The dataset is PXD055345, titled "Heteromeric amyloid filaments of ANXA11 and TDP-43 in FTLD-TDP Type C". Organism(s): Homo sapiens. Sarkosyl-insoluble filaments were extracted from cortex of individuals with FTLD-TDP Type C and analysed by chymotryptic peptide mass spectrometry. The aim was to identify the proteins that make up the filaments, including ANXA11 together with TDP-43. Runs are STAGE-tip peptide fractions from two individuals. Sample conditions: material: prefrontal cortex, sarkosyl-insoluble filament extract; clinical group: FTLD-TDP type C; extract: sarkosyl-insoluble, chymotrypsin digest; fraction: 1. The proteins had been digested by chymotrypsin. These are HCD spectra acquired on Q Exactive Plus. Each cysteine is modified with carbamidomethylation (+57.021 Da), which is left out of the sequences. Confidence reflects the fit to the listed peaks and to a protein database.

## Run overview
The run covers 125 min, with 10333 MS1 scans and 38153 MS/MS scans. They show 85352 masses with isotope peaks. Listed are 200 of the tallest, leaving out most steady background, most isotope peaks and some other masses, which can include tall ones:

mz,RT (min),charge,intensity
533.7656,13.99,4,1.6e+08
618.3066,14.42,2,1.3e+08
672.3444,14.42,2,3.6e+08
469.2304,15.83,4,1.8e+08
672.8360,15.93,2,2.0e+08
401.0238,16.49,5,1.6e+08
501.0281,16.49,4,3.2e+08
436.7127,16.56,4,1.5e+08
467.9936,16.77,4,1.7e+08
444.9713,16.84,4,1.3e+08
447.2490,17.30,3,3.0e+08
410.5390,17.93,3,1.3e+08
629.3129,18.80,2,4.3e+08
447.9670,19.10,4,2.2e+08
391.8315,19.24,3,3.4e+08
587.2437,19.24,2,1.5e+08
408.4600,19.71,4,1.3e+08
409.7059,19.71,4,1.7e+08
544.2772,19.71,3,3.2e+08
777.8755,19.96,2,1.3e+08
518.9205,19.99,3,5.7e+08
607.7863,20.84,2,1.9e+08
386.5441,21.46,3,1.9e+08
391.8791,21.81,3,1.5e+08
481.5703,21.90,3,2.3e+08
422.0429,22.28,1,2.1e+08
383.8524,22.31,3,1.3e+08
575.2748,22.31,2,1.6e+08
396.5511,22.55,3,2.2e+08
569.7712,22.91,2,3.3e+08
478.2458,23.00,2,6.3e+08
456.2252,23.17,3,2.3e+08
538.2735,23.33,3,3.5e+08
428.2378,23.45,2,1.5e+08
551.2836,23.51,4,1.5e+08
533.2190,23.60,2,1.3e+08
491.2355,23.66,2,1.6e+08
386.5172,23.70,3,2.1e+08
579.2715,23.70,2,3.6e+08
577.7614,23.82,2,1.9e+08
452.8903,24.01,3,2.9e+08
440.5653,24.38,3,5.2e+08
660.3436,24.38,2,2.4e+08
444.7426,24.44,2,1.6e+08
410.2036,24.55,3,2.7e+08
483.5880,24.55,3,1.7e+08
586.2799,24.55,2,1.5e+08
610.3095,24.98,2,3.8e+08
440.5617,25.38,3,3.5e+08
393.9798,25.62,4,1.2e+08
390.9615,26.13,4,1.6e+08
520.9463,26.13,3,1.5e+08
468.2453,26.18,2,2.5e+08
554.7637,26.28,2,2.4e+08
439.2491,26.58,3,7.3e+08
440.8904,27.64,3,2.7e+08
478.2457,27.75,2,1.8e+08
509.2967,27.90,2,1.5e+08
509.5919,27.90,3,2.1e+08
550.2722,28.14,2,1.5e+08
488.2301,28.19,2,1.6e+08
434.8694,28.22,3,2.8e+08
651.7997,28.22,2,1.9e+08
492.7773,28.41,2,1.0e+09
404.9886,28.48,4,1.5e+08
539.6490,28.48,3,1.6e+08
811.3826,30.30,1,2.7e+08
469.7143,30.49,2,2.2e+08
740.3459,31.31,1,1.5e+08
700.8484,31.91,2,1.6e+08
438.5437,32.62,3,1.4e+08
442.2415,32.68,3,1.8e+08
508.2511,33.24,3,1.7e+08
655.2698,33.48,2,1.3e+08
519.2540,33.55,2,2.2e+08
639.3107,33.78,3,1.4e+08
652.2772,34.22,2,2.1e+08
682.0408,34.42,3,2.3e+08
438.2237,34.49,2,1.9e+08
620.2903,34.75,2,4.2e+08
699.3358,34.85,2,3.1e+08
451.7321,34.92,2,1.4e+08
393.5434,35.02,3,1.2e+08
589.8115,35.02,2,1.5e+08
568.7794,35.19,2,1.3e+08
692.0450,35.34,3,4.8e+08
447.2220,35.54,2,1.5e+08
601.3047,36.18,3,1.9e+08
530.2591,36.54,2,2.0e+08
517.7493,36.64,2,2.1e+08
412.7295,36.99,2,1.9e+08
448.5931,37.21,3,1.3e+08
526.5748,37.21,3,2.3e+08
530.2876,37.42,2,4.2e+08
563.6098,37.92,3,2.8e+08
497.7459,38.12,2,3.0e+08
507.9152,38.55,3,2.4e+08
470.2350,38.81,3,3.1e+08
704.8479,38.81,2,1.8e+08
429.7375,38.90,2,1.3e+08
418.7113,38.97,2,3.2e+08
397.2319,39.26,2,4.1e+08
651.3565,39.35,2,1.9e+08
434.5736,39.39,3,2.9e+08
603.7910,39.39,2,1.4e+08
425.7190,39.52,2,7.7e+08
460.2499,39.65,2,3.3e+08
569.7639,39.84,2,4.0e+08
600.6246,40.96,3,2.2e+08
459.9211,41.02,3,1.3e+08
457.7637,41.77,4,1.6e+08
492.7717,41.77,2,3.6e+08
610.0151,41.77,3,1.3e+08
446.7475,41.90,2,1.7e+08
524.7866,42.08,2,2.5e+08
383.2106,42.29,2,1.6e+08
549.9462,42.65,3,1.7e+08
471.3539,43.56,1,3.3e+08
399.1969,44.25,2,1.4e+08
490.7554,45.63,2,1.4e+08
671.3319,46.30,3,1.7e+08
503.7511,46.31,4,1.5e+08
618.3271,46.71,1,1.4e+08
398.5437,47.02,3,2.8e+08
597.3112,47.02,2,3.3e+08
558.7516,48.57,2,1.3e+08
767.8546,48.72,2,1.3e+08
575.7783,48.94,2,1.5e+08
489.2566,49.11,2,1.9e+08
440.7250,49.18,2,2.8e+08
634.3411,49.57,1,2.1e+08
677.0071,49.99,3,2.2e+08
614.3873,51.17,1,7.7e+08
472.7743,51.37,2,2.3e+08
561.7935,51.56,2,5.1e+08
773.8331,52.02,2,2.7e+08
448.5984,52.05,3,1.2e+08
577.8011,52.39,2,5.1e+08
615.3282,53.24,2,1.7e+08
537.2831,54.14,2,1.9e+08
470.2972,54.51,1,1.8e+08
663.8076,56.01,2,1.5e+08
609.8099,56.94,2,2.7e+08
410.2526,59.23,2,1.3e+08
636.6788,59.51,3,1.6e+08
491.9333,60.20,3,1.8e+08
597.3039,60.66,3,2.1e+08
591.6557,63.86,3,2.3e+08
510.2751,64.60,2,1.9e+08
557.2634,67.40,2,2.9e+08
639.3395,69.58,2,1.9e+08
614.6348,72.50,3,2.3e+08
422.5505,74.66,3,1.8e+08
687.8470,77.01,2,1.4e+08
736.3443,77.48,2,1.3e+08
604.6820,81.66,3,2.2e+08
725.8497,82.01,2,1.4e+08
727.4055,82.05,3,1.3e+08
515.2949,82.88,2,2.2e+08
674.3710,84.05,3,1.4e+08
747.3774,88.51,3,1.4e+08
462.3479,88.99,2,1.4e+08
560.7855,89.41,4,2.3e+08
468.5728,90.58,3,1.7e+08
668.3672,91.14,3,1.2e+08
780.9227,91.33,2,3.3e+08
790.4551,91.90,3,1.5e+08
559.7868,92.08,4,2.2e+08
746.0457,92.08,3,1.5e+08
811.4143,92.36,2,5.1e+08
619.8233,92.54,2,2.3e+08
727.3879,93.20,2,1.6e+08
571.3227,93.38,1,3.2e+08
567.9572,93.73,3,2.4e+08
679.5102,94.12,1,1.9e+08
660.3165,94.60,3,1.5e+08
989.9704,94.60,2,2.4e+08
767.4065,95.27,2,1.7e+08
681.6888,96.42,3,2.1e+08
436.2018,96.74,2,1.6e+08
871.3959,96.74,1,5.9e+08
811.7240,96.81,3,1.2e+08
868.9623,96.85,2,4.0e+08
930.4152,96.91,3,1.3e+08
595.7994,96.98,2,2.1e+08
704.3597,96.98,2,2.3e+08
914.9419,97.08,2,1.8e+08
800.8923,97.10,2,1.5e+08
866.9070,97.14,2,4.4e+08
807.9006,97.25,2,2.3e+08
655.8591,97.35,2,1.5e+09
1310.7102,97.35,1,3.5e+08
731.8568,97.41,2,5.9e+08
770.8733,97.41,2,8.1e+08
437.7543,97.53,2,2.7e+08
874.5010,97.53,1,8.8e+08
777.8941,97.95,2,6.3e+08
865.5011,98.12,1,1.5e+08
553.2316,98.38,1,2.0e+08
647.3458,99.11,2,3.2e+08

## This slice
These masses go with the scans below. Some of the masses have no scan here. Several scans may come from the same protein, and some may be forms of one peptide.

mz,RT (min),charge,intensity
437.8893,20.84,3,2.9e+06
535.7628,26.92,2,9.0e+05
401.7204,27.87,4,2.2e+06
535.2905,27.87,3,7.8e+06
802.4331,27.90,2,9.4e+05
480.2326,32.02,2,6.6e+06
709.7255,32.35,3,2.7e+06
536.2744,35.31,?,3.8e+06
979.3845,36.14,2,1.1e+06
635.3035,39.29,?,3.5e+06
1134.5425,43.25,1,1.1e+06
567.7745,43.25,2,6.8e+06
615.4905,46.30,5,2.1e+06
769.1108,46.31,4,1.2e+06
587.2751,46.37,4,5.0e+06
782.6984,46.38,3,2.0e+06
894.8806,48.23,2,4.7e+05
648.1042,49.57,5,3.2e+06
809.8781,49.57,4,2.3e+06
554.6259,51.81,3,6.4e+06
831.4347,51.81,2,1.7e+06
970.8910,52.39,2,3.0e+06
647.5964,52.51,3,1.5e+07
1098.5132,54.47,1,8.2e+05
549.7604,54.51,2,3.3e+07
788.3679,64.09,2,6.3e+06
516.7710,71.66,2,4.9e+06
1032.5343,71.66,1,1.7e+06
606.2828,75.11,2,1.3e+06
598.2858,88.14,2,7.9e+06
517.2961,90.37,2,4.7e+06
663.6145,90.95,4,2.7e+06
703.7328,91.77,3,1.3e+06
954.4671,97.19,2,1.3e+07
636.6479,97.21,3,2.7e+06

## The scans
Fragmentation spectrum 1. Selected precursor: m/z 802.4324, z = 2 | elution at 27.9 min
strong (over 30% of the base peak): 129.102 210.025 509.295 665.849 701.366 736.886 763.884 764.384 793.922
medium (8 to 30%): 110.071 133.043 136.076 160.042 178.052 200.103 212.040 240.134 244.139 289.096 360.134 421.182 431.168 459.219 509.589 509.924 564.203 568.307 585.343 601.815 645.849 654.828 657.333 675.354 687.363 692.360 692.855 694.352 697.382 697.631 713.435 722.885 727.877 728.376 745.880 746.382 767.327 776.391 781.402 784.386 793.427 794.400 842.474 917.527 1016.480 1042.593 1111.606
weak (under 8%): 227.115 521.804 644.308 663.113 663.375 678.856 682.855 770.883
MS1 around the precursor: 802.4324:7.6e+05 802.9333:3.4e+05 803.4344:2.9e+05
Top hit: SRKAAAKESLCQAAL - 99%
From: Methylcrotonoyl-CoA carboxylase subunit alpha, mitochondrial (MCCC1, Q96RQ3)
Fragment matches: 736.886 (b14(2+)) | 701.366 (b13(2+)) | 665.849 (b12(2+)) | 793.922 (prec-NH3(2+)) | 793.427 (prec-H2O(2+)) | 728.376 (b14-NH3(2+)) | 585.343 (b6) | 692.855 (b13-NH3(2+)) | 1042.593 (b10) | 713.435 (b7) | 431.168 (int(CQAA)) | 657.333 (b12-NH3(2+)) | 842.474 (b8) | 675.354 (y6) | 601.815 (b11(2+)) | 360.134 (int(CQA)) | 727.877 (b14-H2O(2+)) | 133.043 (imm(C(cam))) | 244.139 (b2) | 692.360 (b13-H2O(2+)) | 227.115 (b2-NH3) | 521.804 (b10(2+))

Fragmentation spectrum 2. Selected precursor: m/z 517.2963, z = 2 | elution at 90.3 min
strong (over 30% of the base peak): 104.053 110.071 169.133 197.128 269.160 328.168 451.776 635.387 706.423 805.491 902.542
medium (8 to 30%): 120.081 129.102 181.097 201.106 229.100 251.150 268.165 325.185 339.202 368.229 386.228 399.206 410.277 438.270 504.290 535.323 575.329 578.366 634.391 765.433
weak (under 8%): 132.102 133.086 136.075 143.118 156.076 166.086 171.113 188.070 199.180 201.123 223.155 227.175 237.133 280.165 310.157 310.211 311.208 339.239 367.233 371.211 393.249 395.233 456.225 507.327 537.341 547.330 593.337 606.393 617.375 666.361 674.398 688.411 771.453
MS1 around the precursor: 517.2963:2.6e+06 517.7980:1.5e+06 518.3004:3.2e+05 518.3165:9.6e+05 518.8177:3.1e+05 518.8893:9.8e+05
Top hit: MPVAGPLVHL - 99%
From: Methylcrotonoyl-CoA carboxylase subunit alpha, mitochondrial (MCCC1, Q96RQ3)
Fragment matches: 269.160 (y2) | 706.423 (y7) | 104.053 (imm(M)) | 169.133 (int(PV-CO)) | 110.071 (imm(H)) | 451.776 (y9(2+)) | 328.168 (b3) | 635.387 (y6) | 805.491 (y8) | 197.128 (int(PV)) | 902.542 (y9) | 201.106 (a2) | 268.165 (int(PVA)) | 229.100 (b2) | 368.229 (y3) | 578.366 (y5) | 399.206 (b4) | 765.433 (b8) | 339.202 (int(AGPL)) | 325.185 (int(PVAG)) | 251.150 (y2-H2O) | 535.323 (int(PVAGPL)) | 310.157 (b3-H2O) | 237.133 (int(VH)) | 371.211 (a4) | 143.118 (int(VA-CO)) | 132.102 (y1) | 171.113 (int(VA)) | 367.233 (int(GPLV)) | 456.225 (b5) | 666.361 (b7) | 310.211 (int(PLV))

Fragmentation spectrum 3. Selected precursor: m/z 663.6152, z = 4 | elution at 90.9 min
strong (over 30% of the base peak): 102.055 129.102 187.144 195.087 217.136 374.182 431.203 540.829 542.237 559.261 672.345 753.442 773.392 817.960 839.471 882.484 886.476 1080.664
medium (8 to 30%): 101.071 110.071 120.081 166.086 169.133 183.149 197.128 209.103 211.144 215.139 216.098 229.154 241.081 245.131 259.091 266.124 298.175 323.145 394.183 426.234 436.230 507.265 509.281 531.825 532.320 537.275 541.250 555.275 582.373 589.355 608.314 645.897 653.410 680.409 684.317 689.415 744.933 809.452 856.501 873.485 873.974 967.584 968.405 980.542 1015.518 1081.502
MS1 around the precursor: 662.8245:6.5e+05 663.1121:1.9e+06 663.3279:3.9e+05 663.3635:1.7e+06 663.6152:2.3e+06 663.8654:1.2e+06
Top hit: QLRIAAGEKIPLSQEEITLQGHAF picked at isotope +2 - 99%
From: Methylcrotonoyl-CoA carboxylase subunit alpha, mitochondrial (MCCC1, Q96RQ3)
Fragment matches: 773.392 (y7) | 882.484 (b16(2+)) | 102.055 (imm(E)) | 672.345 (y6) | 559.261 (y5) | 431.203 (y4) | 839.471 (b8) | 540.829 (b10(2+)) | 817.960 (b15(2+)) | 886.476 (y8) | 374.182 (y3) | 195.087 (int(GH)) | 187.144 (int(IT-CO)) | 753.442 (b14(2+)) | 542.237 (y5-NH3) | 183.149 (int(IP-CO)) | 215.139 (int(IT)) | 645.897 (b12(2+)) | 101.071 (a1) | 110.071 (imm(H)) | 120.081 (imm(F)) | 241.081 (int(EE-H2O)) | 211.144 (int(IP)) | 873.974 (b16-NH3(2+)) | 684.317 (int(PLSQEE)) | 689.415 (b13(2+)) | 266.124 (int(GHA)) | 589.355 (b11(2+)) | 680.409 (b13-H2O(2+)) | 259.091 (int(EE)) | 532.320 (b10-NH3(2+)) | 653.410 (b6) | 582.373 (b5) | 555.275 (int(PLSQE)) | 1015.518 (y9) | 216.098 (int(SQ)) | 298.175 (int(PLS)) | 166.086 (y1) | 531.825 (b10-H2O(2+)) | 809.452 (b15-NH3(2+)) | 744.933 (b14-NH3(2+)) | 426.234 (int(PLSQ)) | 980.542 (b18-H2O(2+)) | 323.145 (int(QGH)) | 197.128 (int(IT-H2O)) | 209.103 (int(HA)) | 873.485 (b16-H2O(2+)) | 436.230 (int(LQGH)) | 394.183 (int(QGHA))

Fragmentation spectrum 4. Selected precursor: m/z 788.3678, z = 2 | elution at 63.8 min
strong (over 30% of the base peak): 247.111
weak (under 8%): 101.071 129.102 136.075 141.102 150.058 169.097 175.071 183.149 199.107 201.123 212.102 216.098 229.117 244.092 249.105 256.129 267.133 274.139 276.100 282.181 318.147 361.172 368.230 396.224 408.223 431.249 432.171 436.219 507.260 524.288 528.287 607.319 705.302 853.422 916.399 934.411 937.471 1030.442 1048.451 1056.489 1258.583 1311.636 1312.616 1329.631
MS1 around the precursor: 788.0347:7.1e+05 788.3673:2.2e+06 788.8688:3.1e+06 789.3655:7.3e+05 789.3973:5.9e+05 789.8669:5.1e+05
Top hit: SSVSSQETQGGPLAPM - 99%
From: Methylcrotonoyl-CoA carboxylase subunit alpha, mitochondrial (MCCC1, Q96RQ3)
Fragment matches: 247.111 (y2) | 318.147 (y3) | 256.129 (b3-H2O) | 1048.451 (b11) | 169.097 (int(AP)) | 1030.442 (b11-H2O) | 150.058 (y1) | 705.302 (b7) | 361.172 (b4) | 274.139 (b3) | 141.102 (int(AP-CO)) | 528.287 (y5) | 101.071 (imm(Q)) | 1329.631 (b14) | 853.422 (y9-H2O) | 916.399 (b9-H2O) | 1258.583 (b13) | 175.071 (b2) | 212.102 (int(GGP)) | 432.171 (int(SSQE)) | 934.411 (b9) | 216.098 (int(SQ)) | 282.181 (int(PLA))

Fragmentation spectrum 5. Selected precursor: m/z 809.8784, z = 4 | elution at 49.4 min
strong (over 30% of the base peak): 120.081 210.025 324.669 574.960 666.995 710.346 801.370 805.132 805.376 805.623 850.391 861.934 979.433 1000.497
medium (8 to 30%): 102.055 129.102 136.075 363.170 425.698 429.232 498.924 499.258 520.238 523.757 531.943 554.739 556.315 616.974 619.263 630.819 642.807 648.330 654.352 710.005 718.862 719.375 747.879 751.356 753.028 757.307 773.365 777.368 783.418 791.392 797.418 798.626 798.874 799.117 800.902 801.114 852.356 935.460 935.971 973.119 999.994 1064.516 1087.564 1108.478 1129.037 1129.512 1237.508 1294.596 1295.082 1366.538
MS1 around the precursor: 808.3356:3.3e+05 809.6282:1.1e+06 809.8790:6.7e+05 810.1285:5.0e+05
Top hit: YREGAQANRHTPLVEFEEEESDKRESE picked at isotope +1 - 90%
From: Methylcrotonoyl-CoA carboxylase subunit alpha, mitochondrial (MCCC1, Q96RQ3)
Fragment matches: 805.623 (prec-NH3(4+) M+1) | 805.376 (prec-NH3(4+)) | 861.934 (b15(2+)) | 324.669 (y5(2+)) | 574.960 (b15(3+)) | 805.132 (prec-H2O(4+)) | 1000.497 (b17(2+) M+1) | 850.391 (y7) | 979.433 (y8) | 710.346 (b18(3+) M+1) | 120.081 (imm(F)) | 666.995 (b17(3+)) | 554.739 (y9(2+)) | 102.055 (imm(E)) | 797.418 (b14(2+)) | 999.994 (b17(2+)) | 1294.596 (b22(2+)) | 1237.508 (y10) | 619.263 (y10(2+)) | 1108.478 (y9) | 523.757 (b9(2+)) | 520.238 (y4) | 648.330 (y5) | 1064.516 (b18(2+)) | 499.258 (b13(3+) M+1) | 935.460 (b16(2+)) | 753.028 (b19(3+)) | 747.879 (b13(2+)) | 425.698 (y7(2+)) | 498.924 (b13(3+)) | 1129.037 (b19(2+)) | 710.005 (b18(3+)) | 531.943 (b14(3+)) | 757.307 (y12(2+)) | 1366.538 (y11) | 642.807 (b11(2+)) | 136.075 (imm(Y))

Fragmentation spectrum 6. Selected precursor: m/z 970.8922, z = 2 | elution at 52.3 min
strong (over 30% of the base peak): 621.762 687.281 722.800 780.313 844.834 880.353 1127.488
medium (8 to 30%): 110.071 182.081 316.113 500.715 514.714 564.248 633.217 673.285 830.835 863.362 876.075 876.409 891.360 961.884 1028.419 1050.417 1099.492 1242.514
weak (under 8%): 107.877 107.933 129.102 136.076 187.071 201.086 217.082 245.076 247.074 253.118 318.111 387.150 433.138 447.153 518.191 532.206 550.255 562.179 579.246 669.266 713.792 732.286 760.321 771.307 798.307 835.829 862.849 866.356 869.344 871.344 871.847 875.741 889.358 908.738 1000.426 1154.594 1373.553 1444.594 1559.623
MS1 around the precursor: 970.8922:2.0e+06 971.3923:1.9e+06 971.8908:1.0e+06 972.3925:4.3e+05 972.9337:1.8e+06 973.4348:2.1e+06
Top hit: SEADRNSMHVDMADEAY - 99%
From: Methylcrotonoyl-CoA carboxylase subunit alpha, mitochondrial (MCCC1, Q96RQ3)
Fragment matches: 780.313 (b14(2+)) | 621.762 (b11(2+)) | 844.834 (b15(2+)) | 880.353 (b16(2+)) | 687.281 (b12(2+)) | 722.800 (b13(2+)) | 1127.488 (b10) | 1028.419 (b9) | 891.360 (b8) | 514.714 (b9(2+)) | 1242.514 (b11) | 564.248 (b10(2+)) | 673.285 (b6) | 316.113 (int(EAD)) | 1099.492 (a10) | 961.884 (prec-H2O(2+)) | 1050.417 (y9) | 110.071 (imm(H)) | 863.362 (a8) | 182.081 (y1) | 245.076 (int(DE)) | 387.150 (int(ADEA)) | 433.138 (int(DMAD)) | 771.307 (b14-H2O(2+)) | 318.111 (int(DMA)) | 1373.553 (b12) | 835.829 (b15-H2O(2+)) | 871.847 (b16-NH3(2+)) | 253.118 (y2) | 760.321 (b7) | 871.344 (b16-H2O(2+)) | 217.082 (b2) | 1000.426 (a9) | 862.849 (y15(2+)) | 247.074 (int(DM)) | 1559.623 (b14) | 447.153 (int(MADE)) | 713.792 (b13-H2O(2+)) | 201.086 (int(EA)) | 1444.594 (b13) | 187.071 (int(AD)) | 136.076 (imm(Y))

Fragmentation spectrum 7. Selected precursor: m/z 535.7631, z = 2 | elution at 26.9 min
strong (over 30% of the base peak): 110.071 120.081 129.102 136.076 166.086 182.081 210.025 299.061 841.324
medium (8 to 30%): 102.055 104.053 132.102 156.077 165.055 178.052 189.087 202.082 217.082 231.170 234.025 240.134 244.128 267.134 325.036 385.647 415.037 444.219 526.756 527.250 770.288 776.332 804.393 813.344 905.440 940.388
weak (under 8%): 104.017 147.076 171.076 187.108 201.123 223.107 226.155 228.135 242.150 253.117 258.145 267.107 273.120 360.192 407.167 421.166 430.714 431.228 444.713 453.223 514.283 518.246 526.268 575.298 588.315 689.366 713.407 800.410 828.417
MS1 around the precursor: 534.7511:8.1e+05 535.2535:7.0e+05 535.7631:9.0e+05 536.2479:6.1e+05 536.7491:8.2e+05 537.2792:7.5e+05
Top hit: KEKAMTDTF - 99%
From: Methylcrotonoyl-CoA carboxylase subunit alpha, mitochondrial (MCCC1, Q96RQ3)
Fragment matches: 120.081 (imm(F)) | 166.086 (y1) | 267.134 (y2) | 804.393 (b7) | 104.053 (imm(M)) | 102.055 (imm(E)) | 240.134 (b2-H2O) | 444.219 (b8-H2O(2+)) | 905.440 (b8) | 527.250 (prec-NH3(2+)) | 526.756 (prec-H2O(2+)) | 689.366 (b6) | 444.713 (b8-NH3(2+)) | 588.315 (b5) | 453.223 (b8(2+)) | 258.145 (b2)

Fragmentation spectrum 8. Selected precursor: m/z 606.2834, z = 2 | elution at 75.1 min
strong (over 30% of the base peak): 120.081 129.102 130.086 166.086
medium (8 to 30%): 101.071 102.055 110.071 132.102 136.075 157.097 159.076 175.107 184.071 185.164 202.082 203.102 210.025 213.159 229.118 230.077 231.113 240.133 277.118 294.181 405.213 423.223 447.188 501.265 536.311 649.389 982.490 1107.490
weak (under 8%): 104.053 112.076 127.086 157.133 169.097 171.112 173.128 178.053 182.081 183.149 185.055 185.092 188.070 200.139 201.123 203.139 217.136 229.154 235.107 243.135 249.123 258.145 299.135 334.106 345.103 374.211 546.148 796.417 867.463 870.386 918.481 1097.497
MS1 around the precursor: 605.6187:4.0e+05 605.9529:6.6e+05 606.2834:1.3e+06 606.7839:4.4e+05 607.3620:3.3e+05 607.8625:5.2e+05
Top hit: NDDAM[Oxidation]LIEKF - 99%
From: Methylcrotonoyl-CoA carboxylase subunit alpha, mitochondrial (MCCC1, Q96RQ3)
Fragment matches: 120.081 (imm(F)) | 166.086 (y1) | 294.181 (y2) | 230.077 (b2) | 102.055 (imm(E)) | 202.082 (a2) | 423.223 (y3) | 405.213 (y3-H2O) | 649.389 (y5) | 982.490 (y8) | 536.311 (y4) | 447.188 (int(DAM[Oxidation]L)) | 345.103 (b3) | 334.106 (int(DAM[Oxidation])) | 374.211 (int(M[Oxidation]LI)) | 546.148 (b5-NH3) | 867.463 (y7) | 104.053 (imm(M))

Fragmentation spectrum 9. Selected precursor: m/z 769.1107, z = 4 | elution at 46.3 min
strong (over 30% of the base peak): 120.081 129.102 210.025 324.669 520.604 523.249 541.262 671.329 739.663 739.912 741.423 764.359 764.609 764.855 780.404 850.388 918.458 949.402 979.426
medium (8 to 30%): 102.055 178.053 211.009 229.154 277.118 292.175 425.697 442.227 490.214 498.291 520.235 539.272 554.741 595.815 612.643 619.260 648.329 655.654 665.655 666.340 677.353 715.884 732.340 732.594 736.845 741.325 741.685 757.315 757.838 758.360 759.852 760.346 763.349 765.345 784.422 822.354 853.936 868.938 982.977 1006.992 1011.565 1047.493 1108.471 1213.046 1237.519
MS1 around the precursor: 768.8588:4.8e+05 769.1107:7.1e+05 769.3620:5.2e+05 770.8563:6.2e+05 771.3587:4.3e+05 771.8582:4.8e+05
Top hit: REGAQANRHTPLVEFEEEESDKRESE picked at isotope +1 - 90%
From: Methylcrotonoyl-CoA carboxylase subunit alpha, mitochondrial (MCCC1, Q96RQ3)
Fragment matches: 764.855 (prec-NH3(4+) M+1) | 780.404 (b14(2+)) | 764.609 (prec-NH3(4+)) | 764.359 (prec-H2O(4+)) | 918.458 (b16(2+)) | 520.604 (b14(3+)) | 324.669 (y5(2+)) | 120.081 (imm(F)) | 850.388 (y7) | 979.426 (y8) | 715.884 (b13(2+)) | 982.977 (b17(2+)) | 648.329 (y5) | 612.643 (b16(3+)) | 554.741 (y9(2+)) | 102.055 (imm(E)) | 853.936 (b15(2+)) | 666.340 (b12(2+)) | 1108.471 (y9) | 1213.046 (b21(2+)) | 655.654 (b17(3+)) | 1237.519 (y10) | 490.214 (y8(2+)) | 763.349 (y6) | 619.260 (y10(2+)) | 520.235 (y4) | 442.227 (b8(2+)) | 1047.493 (b18(2+)) | 425.697 (y7(2+)) | 277.118 (int(EF)) | 757.315 (y12(2+)) | 741.685 (b19(3+))

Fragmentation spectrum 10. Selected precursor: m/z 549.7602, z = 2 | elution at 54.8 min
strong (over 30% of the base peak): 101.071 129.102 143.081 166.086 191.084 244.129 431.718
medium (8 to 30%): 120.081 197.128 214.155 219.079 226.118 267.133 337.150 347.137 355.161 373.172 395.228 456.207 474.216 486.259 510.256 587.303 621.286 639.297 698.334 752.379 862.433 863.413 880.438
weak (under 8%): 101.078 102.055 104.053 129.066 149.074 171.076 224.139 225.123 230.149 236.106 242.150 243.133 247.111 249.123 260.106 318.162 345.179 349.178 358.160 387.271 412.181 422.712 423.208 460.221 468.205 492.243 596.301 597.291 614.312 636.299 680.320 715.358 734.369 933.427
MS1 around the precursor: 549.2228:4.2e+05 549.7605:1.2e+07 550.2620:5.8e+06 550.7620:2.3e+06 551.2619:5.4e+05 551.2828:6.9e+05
Top hit: SMQIEDKTF - 99%
From: Methylcrotonoyl-CoA carboxylase subunit alpha, mitochondrial (MCCC1, Q96RQ3)
Fragment matches: 191.084 (a2) | 101.071 (imm(Q)) | 431.718 (y7-H2O(2+)) | 244.129 (int(DK)) | 166.086 (y1) | 120.081 (imm(F)) | 219.079 (b2) | 347.137 (b3) | 639.297 (y5) | 752.379 (y6) | 510.256 (y4) | 863.413 (y7-NH3) | 621.286 (y5-H2O) | 395.228 (y3) | 267.133 (y2) | 373.172 (int(EDK)) | 214.155 (int(QI-CO)) | 355.161 (int(EDK-H2O)) | 862.433 (y7-H2O) | 474.216 (int(EDKT)) | 880.438 (y7) | 242.150 (int(QI)) | 104.053 (imm(M)) | 260.106 (int(MQ)) | 102.055 (imm(E)) | 225.123 (int(IE-H2O)) | 358.160 (int(IED)) | 243.133 (int(IE)) | 933.427 (b8) | 249.123 (y2-H2O) | 734.369 (y6-H2O) | 492.243 (y4-H2O) | 230.149 (int(KT)) | 460.221 (b4)

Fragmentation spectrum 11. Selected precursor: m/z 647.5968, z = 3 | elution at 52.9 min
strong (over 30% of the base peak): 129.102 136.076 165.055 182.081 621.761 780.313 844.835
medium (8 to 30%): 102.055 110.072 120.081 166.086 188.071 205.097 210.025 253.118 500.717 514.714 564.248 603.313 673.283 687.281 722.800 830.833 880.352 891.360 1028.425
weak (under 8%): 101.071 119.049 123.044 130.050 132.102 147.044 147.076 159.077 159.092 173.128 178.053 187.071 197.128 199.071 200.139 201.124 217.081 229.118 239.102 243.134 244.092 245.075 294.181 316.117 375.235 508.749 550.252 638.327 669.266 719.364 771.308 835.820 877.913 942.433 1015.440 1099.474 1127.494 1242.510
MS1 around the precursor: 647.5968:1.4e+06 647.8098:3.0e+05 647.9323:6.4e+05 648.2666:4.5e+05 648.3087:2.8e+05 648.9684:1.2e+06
The same neutral mass as scan 6, at another charge. Recurring here: that scan's b11(2+), b12(2+), b13(2+), b14(2+), b15(2+), b16(2+), y1 and y2.
Top hit: SEADRNSMHVDMADEAY - 99%
From: Methylcrotonoyl-CoA carboxylase subunit alpha, mitochondrial (MCCC1, Q96RQ3)
Fragment matches: 182.081 (y1) | 780.313 (b14(2+)) | 621.761 (b11(2+)) | 136.076 (imm(Y)) | 844.835 (b15(2+)) | 687.281 (b12(2+)) | 514.714 (b9(2+)) | 722.800 (b13(2+)) | 102.055 (imm(E)) | 110.072 (imm(H)) | 564.248 (b10(2+)) | 880.352 (b16(2+)) | 253.118 (y2) | 891.360 (b8) | 1028.425 (b9) | 673.283 (b6) | 1127.494 (b10) | 217.081 (b2) | 245.075 (int(DE)) | 771.308 (b14-H2O(2+)) | 159.077 (int(AD-CO)) | 199.071 (b2-H2O) | 187.071 (int(AD)) | 1242.510 (b11)

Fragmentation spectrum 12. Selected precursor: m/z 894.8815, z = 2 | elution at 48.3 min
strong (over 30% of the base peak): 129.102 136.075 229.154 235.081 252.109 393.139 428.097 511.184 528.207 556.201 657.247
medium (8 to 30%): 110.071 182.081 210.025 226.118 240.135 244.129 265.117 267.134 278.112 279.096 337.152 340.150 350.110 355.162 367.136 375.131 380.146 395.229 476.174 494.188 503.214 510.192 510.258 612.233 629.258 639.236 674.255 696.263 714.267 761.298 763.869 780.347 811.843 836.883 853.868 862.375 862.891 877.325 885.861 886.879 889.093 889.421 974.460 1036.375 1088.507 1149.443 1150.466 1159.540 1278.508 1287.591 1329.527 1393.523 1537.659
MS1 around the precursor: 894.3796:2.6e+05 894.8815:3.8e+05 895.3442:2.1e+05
Top hit: NHDGSYSM[Oxidation]QIEDKTF picked at isotope +1 - 99%
From: Methylcrotonoyl-CoA carboxylase subunit alpha, mitochondrial (MCCC1, Q96RQ3)
Fragment matches: 252.109 (b2) | 136.075 (imm(Y)) | 235.081 (b2-NH3) | 511.184 (b5) | 367.136 (b3) | 1036.375 (b9) | 110.071 (imm(H)) | 395.229 (y3) | 1149.443 (b10) | 885.861 (prec-NH3(2+)) | 267.134 (y2) | 1393.523 (b12) | 862.375 (prec-CH4SO(2+)) | 1278.508 (b11) | 510.258 (y4) | 761.298 (b7) | 674.255 (b6) | 811.843 (b14(2+)) | 350.110 (b3-NH3) | 1329.527 (b12-CH4SO)

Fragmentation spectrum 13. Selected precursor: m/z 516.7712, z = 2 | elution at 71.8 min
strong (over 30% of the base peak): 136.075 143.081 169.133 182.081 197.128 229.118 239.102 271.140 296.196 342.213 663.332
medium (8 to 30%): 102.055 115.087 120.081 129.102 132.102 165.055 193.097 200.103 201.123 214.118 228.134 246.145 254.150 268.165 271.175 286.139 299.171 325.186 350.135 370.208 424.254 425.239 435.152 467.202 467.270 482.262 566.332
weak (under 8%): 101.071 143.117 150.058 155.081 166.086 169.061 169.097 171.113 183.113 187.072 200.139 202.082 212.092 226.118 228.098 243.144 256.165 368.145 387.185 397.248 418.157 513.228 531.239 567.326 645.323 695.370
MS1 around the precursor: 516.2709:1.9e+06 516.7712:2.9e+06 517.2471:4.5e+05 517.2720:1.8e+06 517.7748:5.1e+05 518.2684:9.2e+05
Top hit: AAAGVPVVEGY - 99%
From: Methylcrotonoyl-CoA carboxylase subunit alpha, mitochondrial (MCCC1, Q96RQ3)
Fragment matches: 182.081 (y1) | 239.102 (y2) | 136.075 (imm(Y)) | 271.140 (b4) | 342.213 (a5) | 296.196 (int(VPV)) | 143.081 (b2) | 663.332 (y6) | 370.208 (b5) | 425.239 (int(PVVE)) | 299.171 (int(AAGV)) | 115.087 (a2) | 325.186 (int(AGVP)) | 228.134 (int(AGV)) | 566.332 (b7) | 350.135 (y3-H2O) | 254.150 (int(GVP)) | 286.139 (int(VEG)) | 482.262 (int(PVVEG)) | 102.055 (imm(E)) | 214.118 (b3) | 200.103 (int(AAG)) | 243.144 (a4) | 368.145 (y3) | 645.323 (y6-H2O)

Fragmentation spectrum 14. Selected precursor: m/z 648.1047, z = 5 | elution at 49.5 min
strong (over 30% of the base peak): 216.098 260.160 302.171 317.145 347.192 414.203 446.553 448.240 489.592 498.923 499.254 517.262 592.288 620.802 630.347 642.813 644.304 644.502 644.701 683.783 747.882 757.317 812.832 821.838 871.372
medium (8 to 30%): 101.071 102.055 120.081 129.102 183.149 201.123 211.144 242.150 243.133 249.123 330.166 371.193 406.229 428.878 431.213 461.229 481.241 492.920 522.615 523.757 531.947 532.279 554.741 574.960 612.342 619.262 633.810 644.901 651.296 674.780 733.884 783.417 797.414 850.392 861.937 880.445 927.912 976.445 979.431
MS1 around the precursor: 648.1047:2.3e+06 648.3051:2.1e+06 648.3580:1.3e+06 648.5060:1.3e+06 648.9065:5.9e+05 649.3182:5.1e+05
Top hit: YREGAQANRHTPLVEFEEEESDKRESE picked at isotope +1 - 90%
From: Methylcrotonoyl-CoA carboxylase subunit alpha, mitochondrial (MCCC1, Q96RQ3)
Fragment matches: 499.254 (b13(3+) M+1) | 821.838 (y13(2+)) | 757.317 (y12(2+)) | 498.923 (b13(3+)) | 871.372 (y14(2+)) | 747.882 (b13(2+)) | 642.813 (b11(2+)) | 812.832 (y13-H2O(2+)) | 644.701 (prec-NH3(5+) M+1) | 644.502 (prec-NH3(5+)) | 683.783 (y11(2+)) | 592.288 (b10(2+)) | 644.304 (prec-H2O(5+)) | 619.262 (y10(2+)) | 120.081 (imm(F)) | 183.149 (int(PL-CO)) | 644.901 (prec-NH3(5+) M+2) | 633.810 (b11-H2O(2+)) | 428.878 (b11(3+)) | 651.296 (y16(3+)) | 574.960 (b15(3+)) | 797.414 (b14(2+)) | 102.055 (imm(E)) | 976.445 (y16(2+)) | 461.229 (b12(3+)) | 674.780 (y11-H2O(2+)) | 211.144 (int(PL)) | 927.912 (y15(2+)) | 861.937 (b15(2+)) | 101.071 (imm(Q)) | 532.279 (b14(3+) M+1) | 850.392 (y7) | 979.431 (y8) | 523.757 (b9(2+)) | 531.947 (b14(3+)) | 554.741 (y9(2+))

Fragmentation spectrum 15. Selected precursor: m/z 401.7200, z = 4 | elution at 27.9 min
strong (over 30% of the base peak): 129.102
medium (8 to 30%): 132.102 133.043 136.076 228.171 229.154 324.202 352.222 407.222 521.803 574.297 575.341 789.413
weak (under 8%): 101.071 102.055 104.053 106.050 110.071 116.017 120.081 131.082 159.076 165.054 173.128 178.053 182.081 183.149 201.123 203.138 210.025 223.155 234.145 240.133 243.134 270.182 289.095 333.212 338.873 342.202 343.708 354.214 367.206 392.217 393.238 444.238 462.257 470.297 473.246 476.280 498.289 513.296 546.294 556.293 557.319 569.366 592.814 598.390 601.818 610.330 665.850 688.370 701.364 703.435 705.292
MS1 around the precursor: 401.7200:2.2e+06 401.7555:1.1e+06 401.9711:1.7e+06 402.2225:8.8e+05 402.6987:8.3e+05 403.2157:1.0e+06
Same neutral mass as scan 1, at another charge and at about the same time. Recurring here: scan 1's b10(2+), b11(2+), b12(2+) and b13(2+).
Top hit: SRKAAAKESLCQAAL - 90%
From: Methylcrotonoyl-CoA carboxylase subunit alpha, mitochondrial (MCCC1, Q96RQ3)
Fragment matches: 132.102 (y1) | 521.803 (b10(2+)) | 133.043 (imm(C(cam))) | 601.818 (b11(2+)) | 665.850 (b12(2+)) | 101.071 (imm(Q)) | 203.138 (y2) | 701.364 (b13(2+)) | 592.814 (b11-H2O(2+)) | 444.238 (b12(3+)) | 102.055 (imm(E))

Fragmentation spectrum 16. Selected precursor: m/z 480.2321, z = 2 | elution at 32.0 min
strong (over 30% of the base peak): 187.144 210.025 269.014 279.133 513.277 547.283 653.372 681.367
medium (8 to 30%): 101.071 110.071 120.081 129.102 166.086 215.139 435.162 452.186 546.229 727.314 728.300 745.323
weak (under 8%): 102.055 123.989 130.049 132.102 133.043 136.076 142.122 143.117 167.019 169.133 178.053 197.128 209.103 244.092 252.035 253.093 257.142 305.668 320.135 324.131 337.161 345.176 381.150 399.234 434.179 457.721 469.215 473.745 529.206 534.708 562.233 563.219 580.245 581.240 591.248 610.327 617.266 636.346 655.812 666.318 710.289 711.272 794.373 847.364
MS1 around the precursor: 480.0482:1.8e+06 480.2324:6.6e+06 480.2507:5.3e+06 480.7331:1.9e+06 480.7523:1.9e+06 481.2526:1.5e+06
Top hit: TLQAHDQF - 99%
From: Methylcrotonoyl-CoA carboxylase subunit alpha, mitochondrial (MCCC1, Q96RQ3)
Fragment matches: 187.144 (a2) | 120.081 (imm(F)) | 101.071 (imm(Q)) | 728.300 (y6-NH3) | 215.139 (b2) | 745.323 (y6) | 727.314 (y6-H2O) | 546.229 (y4) | 110.071 (imm(H)) | 452.186 (int(QAHD)) | 166.086 (y1) | 337.161 (int(QAH)) | 617.266 (y5) | 324.131 (int(AHD)) | 381.150 (int(HDQ)) | 666.318 (b6) | 197.128 (b2-H2O) | 529.206 (y4-NH3) | 794.373 (b7)

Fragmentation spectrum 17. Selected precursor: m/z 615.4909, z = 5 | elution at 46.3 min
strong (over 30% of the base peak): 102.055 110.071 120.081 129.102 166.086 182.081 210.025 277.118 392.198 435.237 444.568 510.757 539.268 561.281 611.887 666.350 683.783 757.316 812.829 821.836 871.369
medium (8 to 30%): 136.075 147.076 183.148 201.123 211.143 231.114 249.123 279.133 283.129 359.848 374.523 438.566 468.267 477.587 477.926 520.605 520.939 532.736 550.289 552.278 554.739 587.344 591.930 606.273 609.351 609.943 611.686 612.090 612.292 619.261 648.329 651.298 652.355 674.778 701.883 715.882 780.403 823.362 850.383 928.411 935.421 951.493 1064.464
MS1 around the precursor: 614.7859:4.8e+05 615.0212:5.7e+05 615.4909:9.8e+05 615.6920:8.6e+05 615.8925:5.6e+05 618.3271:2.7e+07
Top hit: REGAQANRHTPLVEFEEEESDKRESE picked at isotope +1 - 90%
From: Methylcrotonoyl-CoA carboxylase subunit alpha, mitochondrial (MCCC1, Q96RQ3)
Fragment matches: 821.836 (y13(2+)) | 757.316 (y12(2+)) | 666.350 (b12(2+)) | 444.568 (b12(3+)) | 871.369 (y14(2+)) | 120.081 (imm(F)) | 277.118 (int(EF)) | 561.281 (b10(2+)) | 110.071 (imm(H)) | 102.055 (imm(E)) | 683.783 (y11(2+)) | 611.887 (prec-NH3(5+)) | 510.757 (b9(2+)) | 812.829 (y13-H2O(2+)) | 715.882 (b13(2+)) | 520.939 (b14(3+) M+1) | 780.403 (b14(2+)) | 374.523 (b10(3+)) | 619.261 (y10(2+)) | 520.605 (b14(3+)) | 183.148 (int(PL-CO)) | 552.278 (b10-H2O(2+)) | 651.298 (y16(3+)) | 648.329 (y5) | 612.090 (prec-NH3(5+) M+1) | 211.143 (int(PL)) | 612.292 (prec-NH3(5+) M+2) | 850.383 (y7) | 249.123 (int(EF-CO)) | 674.778 (y11-H2O(2+)) | 611.686 (prec-H2O(5+)) | 554.739 (y9(2+)) | 477.587 (b13(3+))

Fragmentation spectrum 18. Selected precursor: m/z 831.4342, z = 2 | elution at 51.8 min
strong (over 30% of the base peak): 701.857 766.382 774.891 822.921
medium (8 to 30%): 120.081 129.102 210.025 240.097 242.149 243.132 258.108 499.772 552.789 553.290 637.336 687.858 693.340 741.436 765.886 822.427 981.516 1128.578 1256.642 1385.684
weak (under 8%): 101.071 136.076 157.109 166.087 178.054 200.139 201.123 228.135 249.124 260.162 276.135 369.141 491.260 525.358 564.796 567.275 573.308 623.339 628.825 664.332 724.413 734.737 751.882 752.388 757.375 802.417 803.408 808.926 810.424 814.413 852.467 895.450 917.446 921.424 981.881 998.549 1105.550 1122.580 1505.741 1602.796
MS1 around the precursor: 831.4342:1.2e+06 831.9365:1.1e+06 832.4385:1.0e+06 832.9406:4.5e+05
Top hit: RIVRSEQEFQEQL - 99%
From: Methylcrotonoyl-CoA carboxylase subunit alpha, mitochondrial (MCCC1, Q96RQ3)
Fragment matches: 822.921 (prec-NH3(2+)) | 701.857 (b11(2+)) | 766.382 (b12(2+) M+1) | 765.886 (b12(2+)) | 499.772 (b8(2+)) | 822.427 (prec-H2O(2+)) | 637.336 (b10(2+)) | 981.516 (b8-NH3) | 120.081 (imm(F)) | 693.340 (b11-NH3(2+)) | 1128.578 (b9-NH3) | 242.149 (y2-H2O) | 741.436 (b6) | 258.108 (int(EQ)) | 1256.642 (b10-NH3) | 1385.684 (b11-NH3) | 243.132 (y2-NH3) | 240.097 (int(EQ-H2O)) | 101.071 (imm(Q)) | 757.375 (b12-NH3(2+)) | 260.162 (y2) | 525.358 (b4) | 573.308 (b9(2+)) | 998.549 (b8) | 852.467 (b7-NH3) | 628.825 (b10-NH3(2+)) | 491.260 (b8-NH3(2+)) | 276.135 (int(FQ)) | 664.332 (y5) | 724.413 (b6-NH3) | 921.424 (y7) | 1505.741 (y12) | 564.796 (b9-NH3(2+))

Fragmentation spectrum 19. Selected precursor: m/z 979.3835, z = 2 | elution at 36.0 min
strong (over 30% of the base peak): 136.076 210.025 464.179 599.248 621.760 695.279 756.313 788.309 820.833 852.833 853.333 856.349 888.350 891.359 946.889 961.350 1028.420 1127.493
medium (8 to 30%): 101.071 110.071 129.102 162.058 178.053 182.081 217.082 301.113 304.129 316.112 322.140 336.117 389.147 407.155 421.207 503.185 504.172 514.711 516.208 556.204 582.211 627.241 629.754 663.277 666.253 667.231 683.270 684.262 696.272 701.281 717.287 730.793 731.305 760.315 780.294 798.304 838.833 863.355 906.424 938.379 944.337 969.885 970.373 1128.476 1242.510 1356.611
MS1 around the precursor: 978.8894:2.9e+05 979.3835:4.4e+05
Top hit: SEADRNSMHVDM[Oxidation]ADEAY picked at isotope +1 - 90%
From: Methylcrotonoyl-CoA carboxylase subunit alpha, mitochondrial (MCCC1, Q96RQ3)
Fragment matches: 853.333 (b15(2+) M+1) | 788.309 (b14(2+)) | 852.833 (b15(2+)) | 888.350 (b16(2+)) | 946.889 (prec-CH4SO(2+)) | 136.076 (imm(Y)) | 1127.493 (b10) | 695.279 (b12(2+)) | 891.359 (b8) | 1028.420 (b9) | 621.760 (b11(2+)) | 970.373 (prec-NH3(2+)) | 969.885 (prec-H2O(2+)) | 730.793 (b13(2+)) | 514.711 (b9(2+)) | 110.071 (imm(H)) | 316.112 (int(EAD)) | 1242.510 (b11) | 182.081 (y1) | 217.082 (b2) | 760.315 (b7)

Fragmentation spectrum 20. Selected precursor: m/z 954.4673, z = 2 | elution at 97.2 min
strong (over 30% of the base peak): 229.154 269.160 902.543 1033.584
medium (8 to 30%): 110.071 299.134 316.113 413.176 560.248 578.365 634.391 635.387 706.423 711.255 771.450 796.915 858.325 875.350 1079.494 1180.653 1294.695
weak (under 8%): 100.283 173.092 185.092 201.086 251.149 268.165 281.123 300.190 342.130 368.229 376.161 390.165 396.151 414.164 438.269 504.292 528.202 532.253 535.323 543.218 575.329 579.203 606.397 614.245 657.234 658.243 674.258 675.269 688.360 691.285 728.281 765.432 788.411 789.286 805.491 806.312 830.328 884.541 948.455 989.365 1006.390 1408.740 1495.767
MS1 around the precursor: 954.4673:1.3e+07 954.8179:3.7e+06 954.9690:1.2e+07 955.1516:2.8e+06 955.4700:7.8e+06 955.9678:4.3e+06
Relative to scan 2, the neutral mass is about 874.34 Da heavier. Shared peaks include scan 2's y2, y3, y5, y6, y7, y8 and y9.
Top hit: AEDPSNNFMPVAGPLVHL - 99%
From: Methylcrotonoyl-CoA carboxylase subunit alpha, mitochondrial (MCCC1, Q96RQ3)
Fragment matches: 902.543 (y9) | 269.160 (y2) | 1033.584 (y10) | 635.387 (y6) | 706.423 (y7) | 1180.653 (y11) | 711.255 (b7-NH3) | 560.248 (int(PSNNF)) | 578.365 (y5) | 413.176 (int(PSNN)) | 875.350 (b8) | 1294.695 (y12) | 796.915 (y15(2+)) | 858.325 (b8-NH3) | 110.071 (imm(H)) | 316.113 (b3) | 299.134 (int(PSN)) | 1006.390 (b9) | 989.365 (b9-NH3) | 691.285 (int(PSNNFM)) | 535.323 (int(PVAGPL)) | 185.092 (int(PS)) | 368.229 (y3) | 201.086 (b2) | 728.281 (b7) | 1408.740 (y13) | 281.123 (int(PSN-H2O)) | 805.491 (y8) | 173.092 (a2) | 376.161 (int(NNF)) | 251.149 (y2-H2O) | 614.245 (b6) | 342.130 (int(EDP)) | 1495.767 (y14) | 414.164 (int(DPSN)) | 268.165 (int(PVA))

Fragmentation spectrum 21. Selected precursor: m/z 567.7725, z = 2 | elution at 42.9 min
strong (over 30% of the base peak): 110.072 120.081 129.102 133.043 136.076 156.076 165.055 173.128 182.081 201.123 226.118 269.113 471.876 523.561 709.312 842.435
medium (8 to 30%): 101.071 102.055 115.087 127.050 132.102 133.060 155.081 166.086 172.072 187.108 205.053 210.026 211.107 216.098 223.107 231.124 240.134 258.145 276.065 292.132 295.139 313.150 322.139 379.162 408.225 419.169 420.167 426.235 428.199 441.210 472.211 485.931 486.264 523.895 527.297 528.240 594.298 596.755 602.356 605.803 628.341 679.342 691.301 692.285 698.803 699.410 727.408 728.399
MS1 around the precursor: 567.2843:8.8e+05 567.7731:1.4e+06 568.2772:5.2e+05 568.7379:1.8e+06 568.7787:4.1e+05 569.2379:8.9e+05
Top hit: SIGPAPSQQSY - 95%
From: Methylcrotonoyl-CoA carboxylase subunit alpha, mitochondrial (MCCC1, Q96RQ3)
Fragment matches: 173.128 (a2) | 182.081 (y1) | 136.076 (imm(Y)) | 269.113 (y2) | 201.123 (b2) | 709.312 (y6) | 226.118 (int(GPA)) | 441.210 (int(PSQQ)) | 313.150 (int(PSQ)) | 101.071 (imm(Q)) | 295.139 (int(PSQ-H2O)) | 426.235 (b5) | 691.301 (y6-H2O) | 528.240 (int(PSQQS)) | 379.162 (y3-H2O) | 408.225 (b5-H2O) | 692.285 (y6-NH3) | 240.134 (b3-H2O) | 258.145 (b3)

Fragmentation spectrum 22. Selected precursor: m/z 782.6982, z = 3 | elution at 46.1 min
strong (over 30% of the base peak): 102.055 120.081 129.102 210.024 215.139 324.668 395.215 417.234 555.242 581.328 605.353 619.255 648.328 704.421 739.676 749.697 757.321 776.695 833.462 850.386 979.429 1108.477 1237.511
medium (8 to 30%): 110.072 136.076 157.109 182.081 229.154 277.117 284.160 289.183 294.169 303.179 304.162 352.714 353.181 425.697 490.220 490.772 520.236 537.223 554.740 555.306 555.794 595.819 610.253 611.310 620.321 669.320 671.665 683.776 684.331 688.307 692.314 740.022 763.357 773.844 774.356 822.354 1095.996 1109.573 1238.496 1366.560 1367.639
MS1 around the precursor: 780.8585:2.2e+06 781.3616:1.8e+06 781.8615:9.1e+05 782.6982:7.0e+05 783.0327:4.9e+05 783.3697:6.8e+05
Top hit: RHTPLVEFEEEESDKRESE - 99%
From: Methylcrotonoyl-CoA carboxylase subunit alpha, mitochondrial (MCCC1, Q96RQ3)
Fragment matches: 833.462 (b7) | 417.234 (b7(2+)) | 619.255 (y10(2+)) | 776.695 (prec-H2O(3+)) | 850.386 (y7) | 120.081 (imm(F)) | 1237.511 (y10) | 648.328 (y5) | 979.429 (y8) | 704.421 (b6) | 102.055 (imm(E)) | 324.668 (y5(2+)) | 1108.477 (y9) | 605.353 (b5) | 757.321 (y12(2+)) | 395.215 (b3) | 554.740 (y9(2+)) | 1109.573 (b9) | 1366.560 (y11) | 520.236 (y4) | 763.357 (y6) | 425.697 (y7(2+)) | 610.253 (y10-H2O(2+)) | 684.331 (b11(2+)) | 303.179 (b5(2+)) | 683.776 (y11(2+)) | 490.220 (y8(2+)) | 352.714 (b6(2+)) | 1367.639 (b11) | 490.772 (b8(2+)) | 277.117 (int(EF)) | 110.072 (imm(H)) | 294.169 (b2)

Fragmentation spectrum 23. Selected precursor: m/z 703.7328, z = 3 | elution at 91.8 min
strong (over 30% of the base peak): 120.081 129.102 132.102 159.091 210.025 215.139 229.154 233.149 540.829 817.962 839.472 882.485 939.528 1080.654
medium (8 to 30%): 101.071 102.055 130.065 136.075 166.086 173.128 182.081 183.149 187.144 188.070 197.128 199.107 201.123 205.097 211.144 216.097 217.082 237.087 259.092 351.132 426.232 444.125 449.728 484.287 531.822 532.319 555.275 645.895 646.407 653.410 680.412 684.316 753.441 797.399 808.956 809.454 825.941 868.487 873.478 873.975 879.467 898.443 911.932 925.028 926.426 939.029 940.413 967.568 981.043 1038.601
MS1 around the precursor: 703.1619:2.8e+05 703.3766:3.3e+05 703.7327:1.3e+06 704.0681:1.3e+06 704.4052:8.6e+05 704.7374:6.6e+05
Top hit: QLRIAAGEKIPLSQEEITL - 99%
From: Methylcrotonoyl-CoA carboxylase subunit alpha, mitochondrial (MCCC1, Q96RQ3)
Fragment matches: 233.149 (y2) | 882.485 (b16(2+)) | 132.102 (y1) | 540.829 (b10(2+)) | 1080.654 (b10) | 839.472 (b8) | 215.139 (y2-H2O) | 939.528 (b17(2+) M+1) | 817.962 (b15(2+)) | 873.975 (b16-NH3(2+)) | 684.316 (int(PLSQEE)) | 102.055 (imm(E)) | 183.149 (int(IP-CO)) | 873.478 (b16-H2O(2+)) | 753.441 (b14(2+)) | 173.128 (int(LS-CO)) | 211.144 (int(IP)) | 939.029 (b17(2+)) | 201.123 (int(LS)) | 967.568 (b9) | 645.895 (b12(2+)) | 555.275 (int(PLSQE)) | 532.319 (b10-NH3(2+)) | 653.410 (b6) | 259.092 (int(EE)) | 101.071 (a1) | 216.097 (int(SQ)) | 809.454 (b15-NH3(2+)) | 981.043 (b18-NH3(2+)) | 426.232 (int(PLSQ)) | 680.412 (b13-H2O(2+)) | 484.287 (b9(2+)) | 531.822 (b10-H2O(2+)) | 808.956 (b15-H2O(2+))

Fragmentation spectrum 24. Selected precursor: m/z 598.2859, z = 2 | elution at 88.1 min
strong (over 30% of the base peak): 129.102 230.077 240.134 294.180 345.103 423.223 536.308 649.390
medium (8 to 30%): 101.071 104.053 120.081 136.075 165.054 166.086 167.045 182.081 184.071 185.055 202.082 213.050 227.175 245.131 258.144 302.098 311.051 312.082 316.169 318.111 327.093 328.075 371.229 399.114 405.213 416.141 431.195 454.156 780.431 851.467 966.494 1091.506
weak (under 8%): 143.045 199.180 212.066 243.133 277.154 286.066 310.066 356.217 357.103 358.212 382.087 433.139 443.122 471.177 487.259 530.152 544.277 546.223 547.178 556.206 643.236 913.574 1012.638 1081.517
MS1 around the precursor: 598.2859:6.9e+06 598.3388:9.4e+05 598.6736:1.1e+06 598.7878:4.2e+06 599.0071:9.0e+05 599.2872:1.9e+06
Against scan 8, this peptide measures about 16.00 Da lighter. Shared peaks include that scan's b2, b3, y1, y2, y3, y4 and y5. Moved by the same mass: scan 8's y7 to 851.467, y8 to 966.494.
Top hit: NDDAMLIEKF - 99%
From: Methylcrotonoyl-CoA carboxylase subunit alpha, mitochondrial (MCCC1, Q96RQ3)
Fragment matches: 240.134 (int(EK-H2O)) | 230.077 (b2) | 294.180 (y2) | 345.103 (b3) | 423.223 (y3) | 649.390 (y5) | 536.308 (y4) | 202.082 (a2) | 416.141 (b4) | 431.195 (int(DAML)) | 966.494 (y8) | 780.431 (y6) | 120.081 (imm(F)) | 318.111 (int(DAM)) | 405.213 (y3-H2O) | 166.086 (y1) | 851.467 (y7) | 399.114 (b4-NH3) | 258.144 (int(EK)) | 213.050 (b2-NH3) | 328.075 (b3-NH3) | 245.131 (int(ML)) | 316.169 (int(AML)) | 104.053 (imm(M)) | 302.098 (int(DDA)) | 371.229 (int(IEK)) | 327.093 (b3-H2O) | 227.175 (int(LI)) | 547.178 (b5) | 1081.517 (y9) | 358.212 (int(MLI)) | 433.139 (int(DDAM)) | 530.152 (b5-NH3) | 212.066 (b2-H2O) | 277.154 (y2-NH3) | 243.133 (int(IE)) | 643.236 (b6-NH3) | 199.180 (int(LI-CO)) | 487.259 (int(MLIE)) | 356.217 (int(LIE))

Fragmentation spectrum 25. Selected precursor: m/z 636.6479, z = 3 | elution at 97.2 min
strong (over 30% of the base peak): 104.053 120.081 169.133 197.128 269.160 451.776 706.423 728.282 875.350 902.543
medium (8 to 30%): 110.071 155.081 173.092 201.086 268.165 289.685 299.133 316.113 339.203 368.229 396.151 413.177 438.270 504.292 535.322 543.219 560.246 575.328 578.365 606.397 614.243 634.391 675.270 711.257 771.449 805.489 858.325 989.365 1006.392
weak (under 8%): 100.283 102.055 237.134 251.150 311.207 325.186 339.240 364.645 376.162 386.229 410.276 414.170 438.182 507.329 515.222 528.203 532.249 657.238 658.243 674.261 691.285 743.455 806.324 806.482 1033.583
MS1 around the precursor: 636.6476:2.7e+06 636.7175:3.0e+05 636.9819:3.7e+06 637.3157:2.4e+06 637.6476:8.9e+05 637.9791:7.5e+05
The same neutral mass as scan 20, at another charge and at about the same time. Shared peaks include that scan's b9, y2, y3, y5, y7, y8, y9 and y10.
Top hit: AEDPSNNFMPVAGPLVHL - 99%
From: Methylcrotonoyl-CoA carboxylase subunit alpha, mitochondrial (MCCC1, Q96RQ3)
Fragment matches: 120.081 (imm(F)) | 902.543 (y9) | 269.160 (y2) | 169.133 (int(PV-CO)) | 706.423 (y7) | 104.053 (imm(M)) | 875.350 (b8) | 728.282 (b7) | 197.128 (int(PV)) | 451.776 (y9(2+)) | 201.086 (b2) | 173.092 (a2) | 858.325 (b8-NH3) | 268.165 (int(PVA)) | 1006.392 (b9) | 578.365 (y5) | 110.071 (imm(H)) | 560.246 (int(PSNNF)) | 535.322 (int(PVAGPL)) | 805.489 (y8) | 711.257 (b7-NH3) | 316.113 (b3) | 413.177 (int(PSNN)) | 368.229 (y3) | 989.365 (b9-NH3) | 339.203 (int(AGPL)) | 614.243 (b6) | 299.133 (int(PSN)) | 289.685 (y5(2+)) | 155.081 (int(GP)) | 251.150 (y2-H2O) | 325.186 (int(PVAG)) | 102.055 (imm(E)) | 691.285 (int(PSNNFM)) | 237.134 (int(VH)) | 1033.583 (y10) | 376.162 (int(NNF))

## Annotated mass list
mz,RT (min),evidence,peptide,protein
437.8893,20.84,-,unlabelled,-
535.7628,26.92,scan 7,KEKAMTDTF,MCCC1
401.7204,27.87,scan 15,SRKAAAKESLCQAAL,MCCC1
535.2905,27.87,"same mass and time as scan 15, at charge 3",SRKAAAKESLCQAAL,MCCC1
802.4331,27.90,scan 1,SRKAAAKESLCQAAL,MCCC1
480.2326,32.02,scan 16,TLQAHDQF,MCCC1
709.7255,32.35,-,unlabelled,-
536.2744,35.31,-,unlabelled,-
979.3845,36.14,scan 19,SEADRNSMHVDM[Oxidation]ADEAY picked at isotope +1,MCCC1
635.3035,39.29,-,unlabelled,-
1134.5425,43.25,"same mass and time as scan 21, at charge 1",SIGPAPSQQSY,MCCC1
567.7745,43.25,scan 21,SIGPAPSQQSY,MCCC1
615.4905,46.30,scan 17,REGAQANRHTPLVEFEEEESDKRESE picked at isotope +1,MCCC1
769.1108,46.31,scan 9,REGAQANRHTPLVEFEEEESDKRESE picked at isotope +1,MCCC1
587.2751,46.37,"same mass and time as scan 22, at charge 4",RHTPLVEFEEEESDKRESE,MCCC1
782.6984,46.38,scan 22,RHTPLVEFEEEESDKRESE,MCCC1
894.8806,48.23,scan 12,NHDGSYSM[Oxidation]QIEDKTF picked at isotope +1,MCCC1
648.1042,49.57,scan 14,YREGAQANRHTPLVEFEEEESDKRESE picked at isotope +1,MCCC1
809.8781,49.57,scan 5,YREGAQANRHTPLVEFEEEESDKRESE picked at isotope +1,MCCC1
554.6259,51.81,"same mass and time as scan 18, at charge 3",RIVRSEQEFQEQL,MCCC1
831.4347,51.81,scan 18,RIVRSEQEFQEQL,MCCC1
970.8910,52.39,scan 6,SEADRNSMHVDMADEAY,MCCC1
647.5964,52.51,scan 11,SEADRNSMHVDMADEAY,MCCC1
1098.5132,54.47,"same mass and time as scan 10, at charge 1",SMQIEDKTF,MCCC1
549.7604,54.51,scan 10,SMQIEDKTF,MCCC1
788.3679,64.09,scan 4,SSVSSQETQGGPLAPM,MCCC1
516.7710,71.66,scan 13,AAAGVPVVEGY,MCCC1
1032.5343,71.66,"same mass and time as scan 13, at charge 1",AAAGVPVVEGY,MCCC1
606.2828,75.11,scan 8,NDDAM[Oxidation]LIEKF,MCCC1
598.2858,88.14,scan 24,NDDAMLIEKF,MCCC1
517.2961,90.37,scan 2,MPVAGPLVHL,MCCC1
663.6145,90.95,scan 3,QLRIAAGEKIPLSQEEITLQGHAF picked at isotope +2,MCCC1
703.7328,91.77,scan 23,QLRIAAGEKIPLSQEEITL,MCCC1
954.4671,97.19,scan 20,AEDPSNNFMPVAGPLVHL,MCCC1
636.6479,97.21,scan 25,AEDPSNNFMPVAGPLVHL,MCCC1

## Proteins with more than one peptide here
- Scans 1, 2, 3, 4, 5, 6, 7, 8, 9, 10, 11, 12, 13, 14, 15, 16, 17, 18, 19, 20, 21, 22, 23, 24 and 25: 18 peptides of Methylcrotonoyl-CoA carboxylase subunit alpha, mitochondrial (MCCC1, Q96RQ3). These scans cover residues 80-107, 171-181, 216-228, 240-249, 359-382, 388-405, 499-513, 518-534, 569-583, 638-653 and 699-725 of its 725 residues.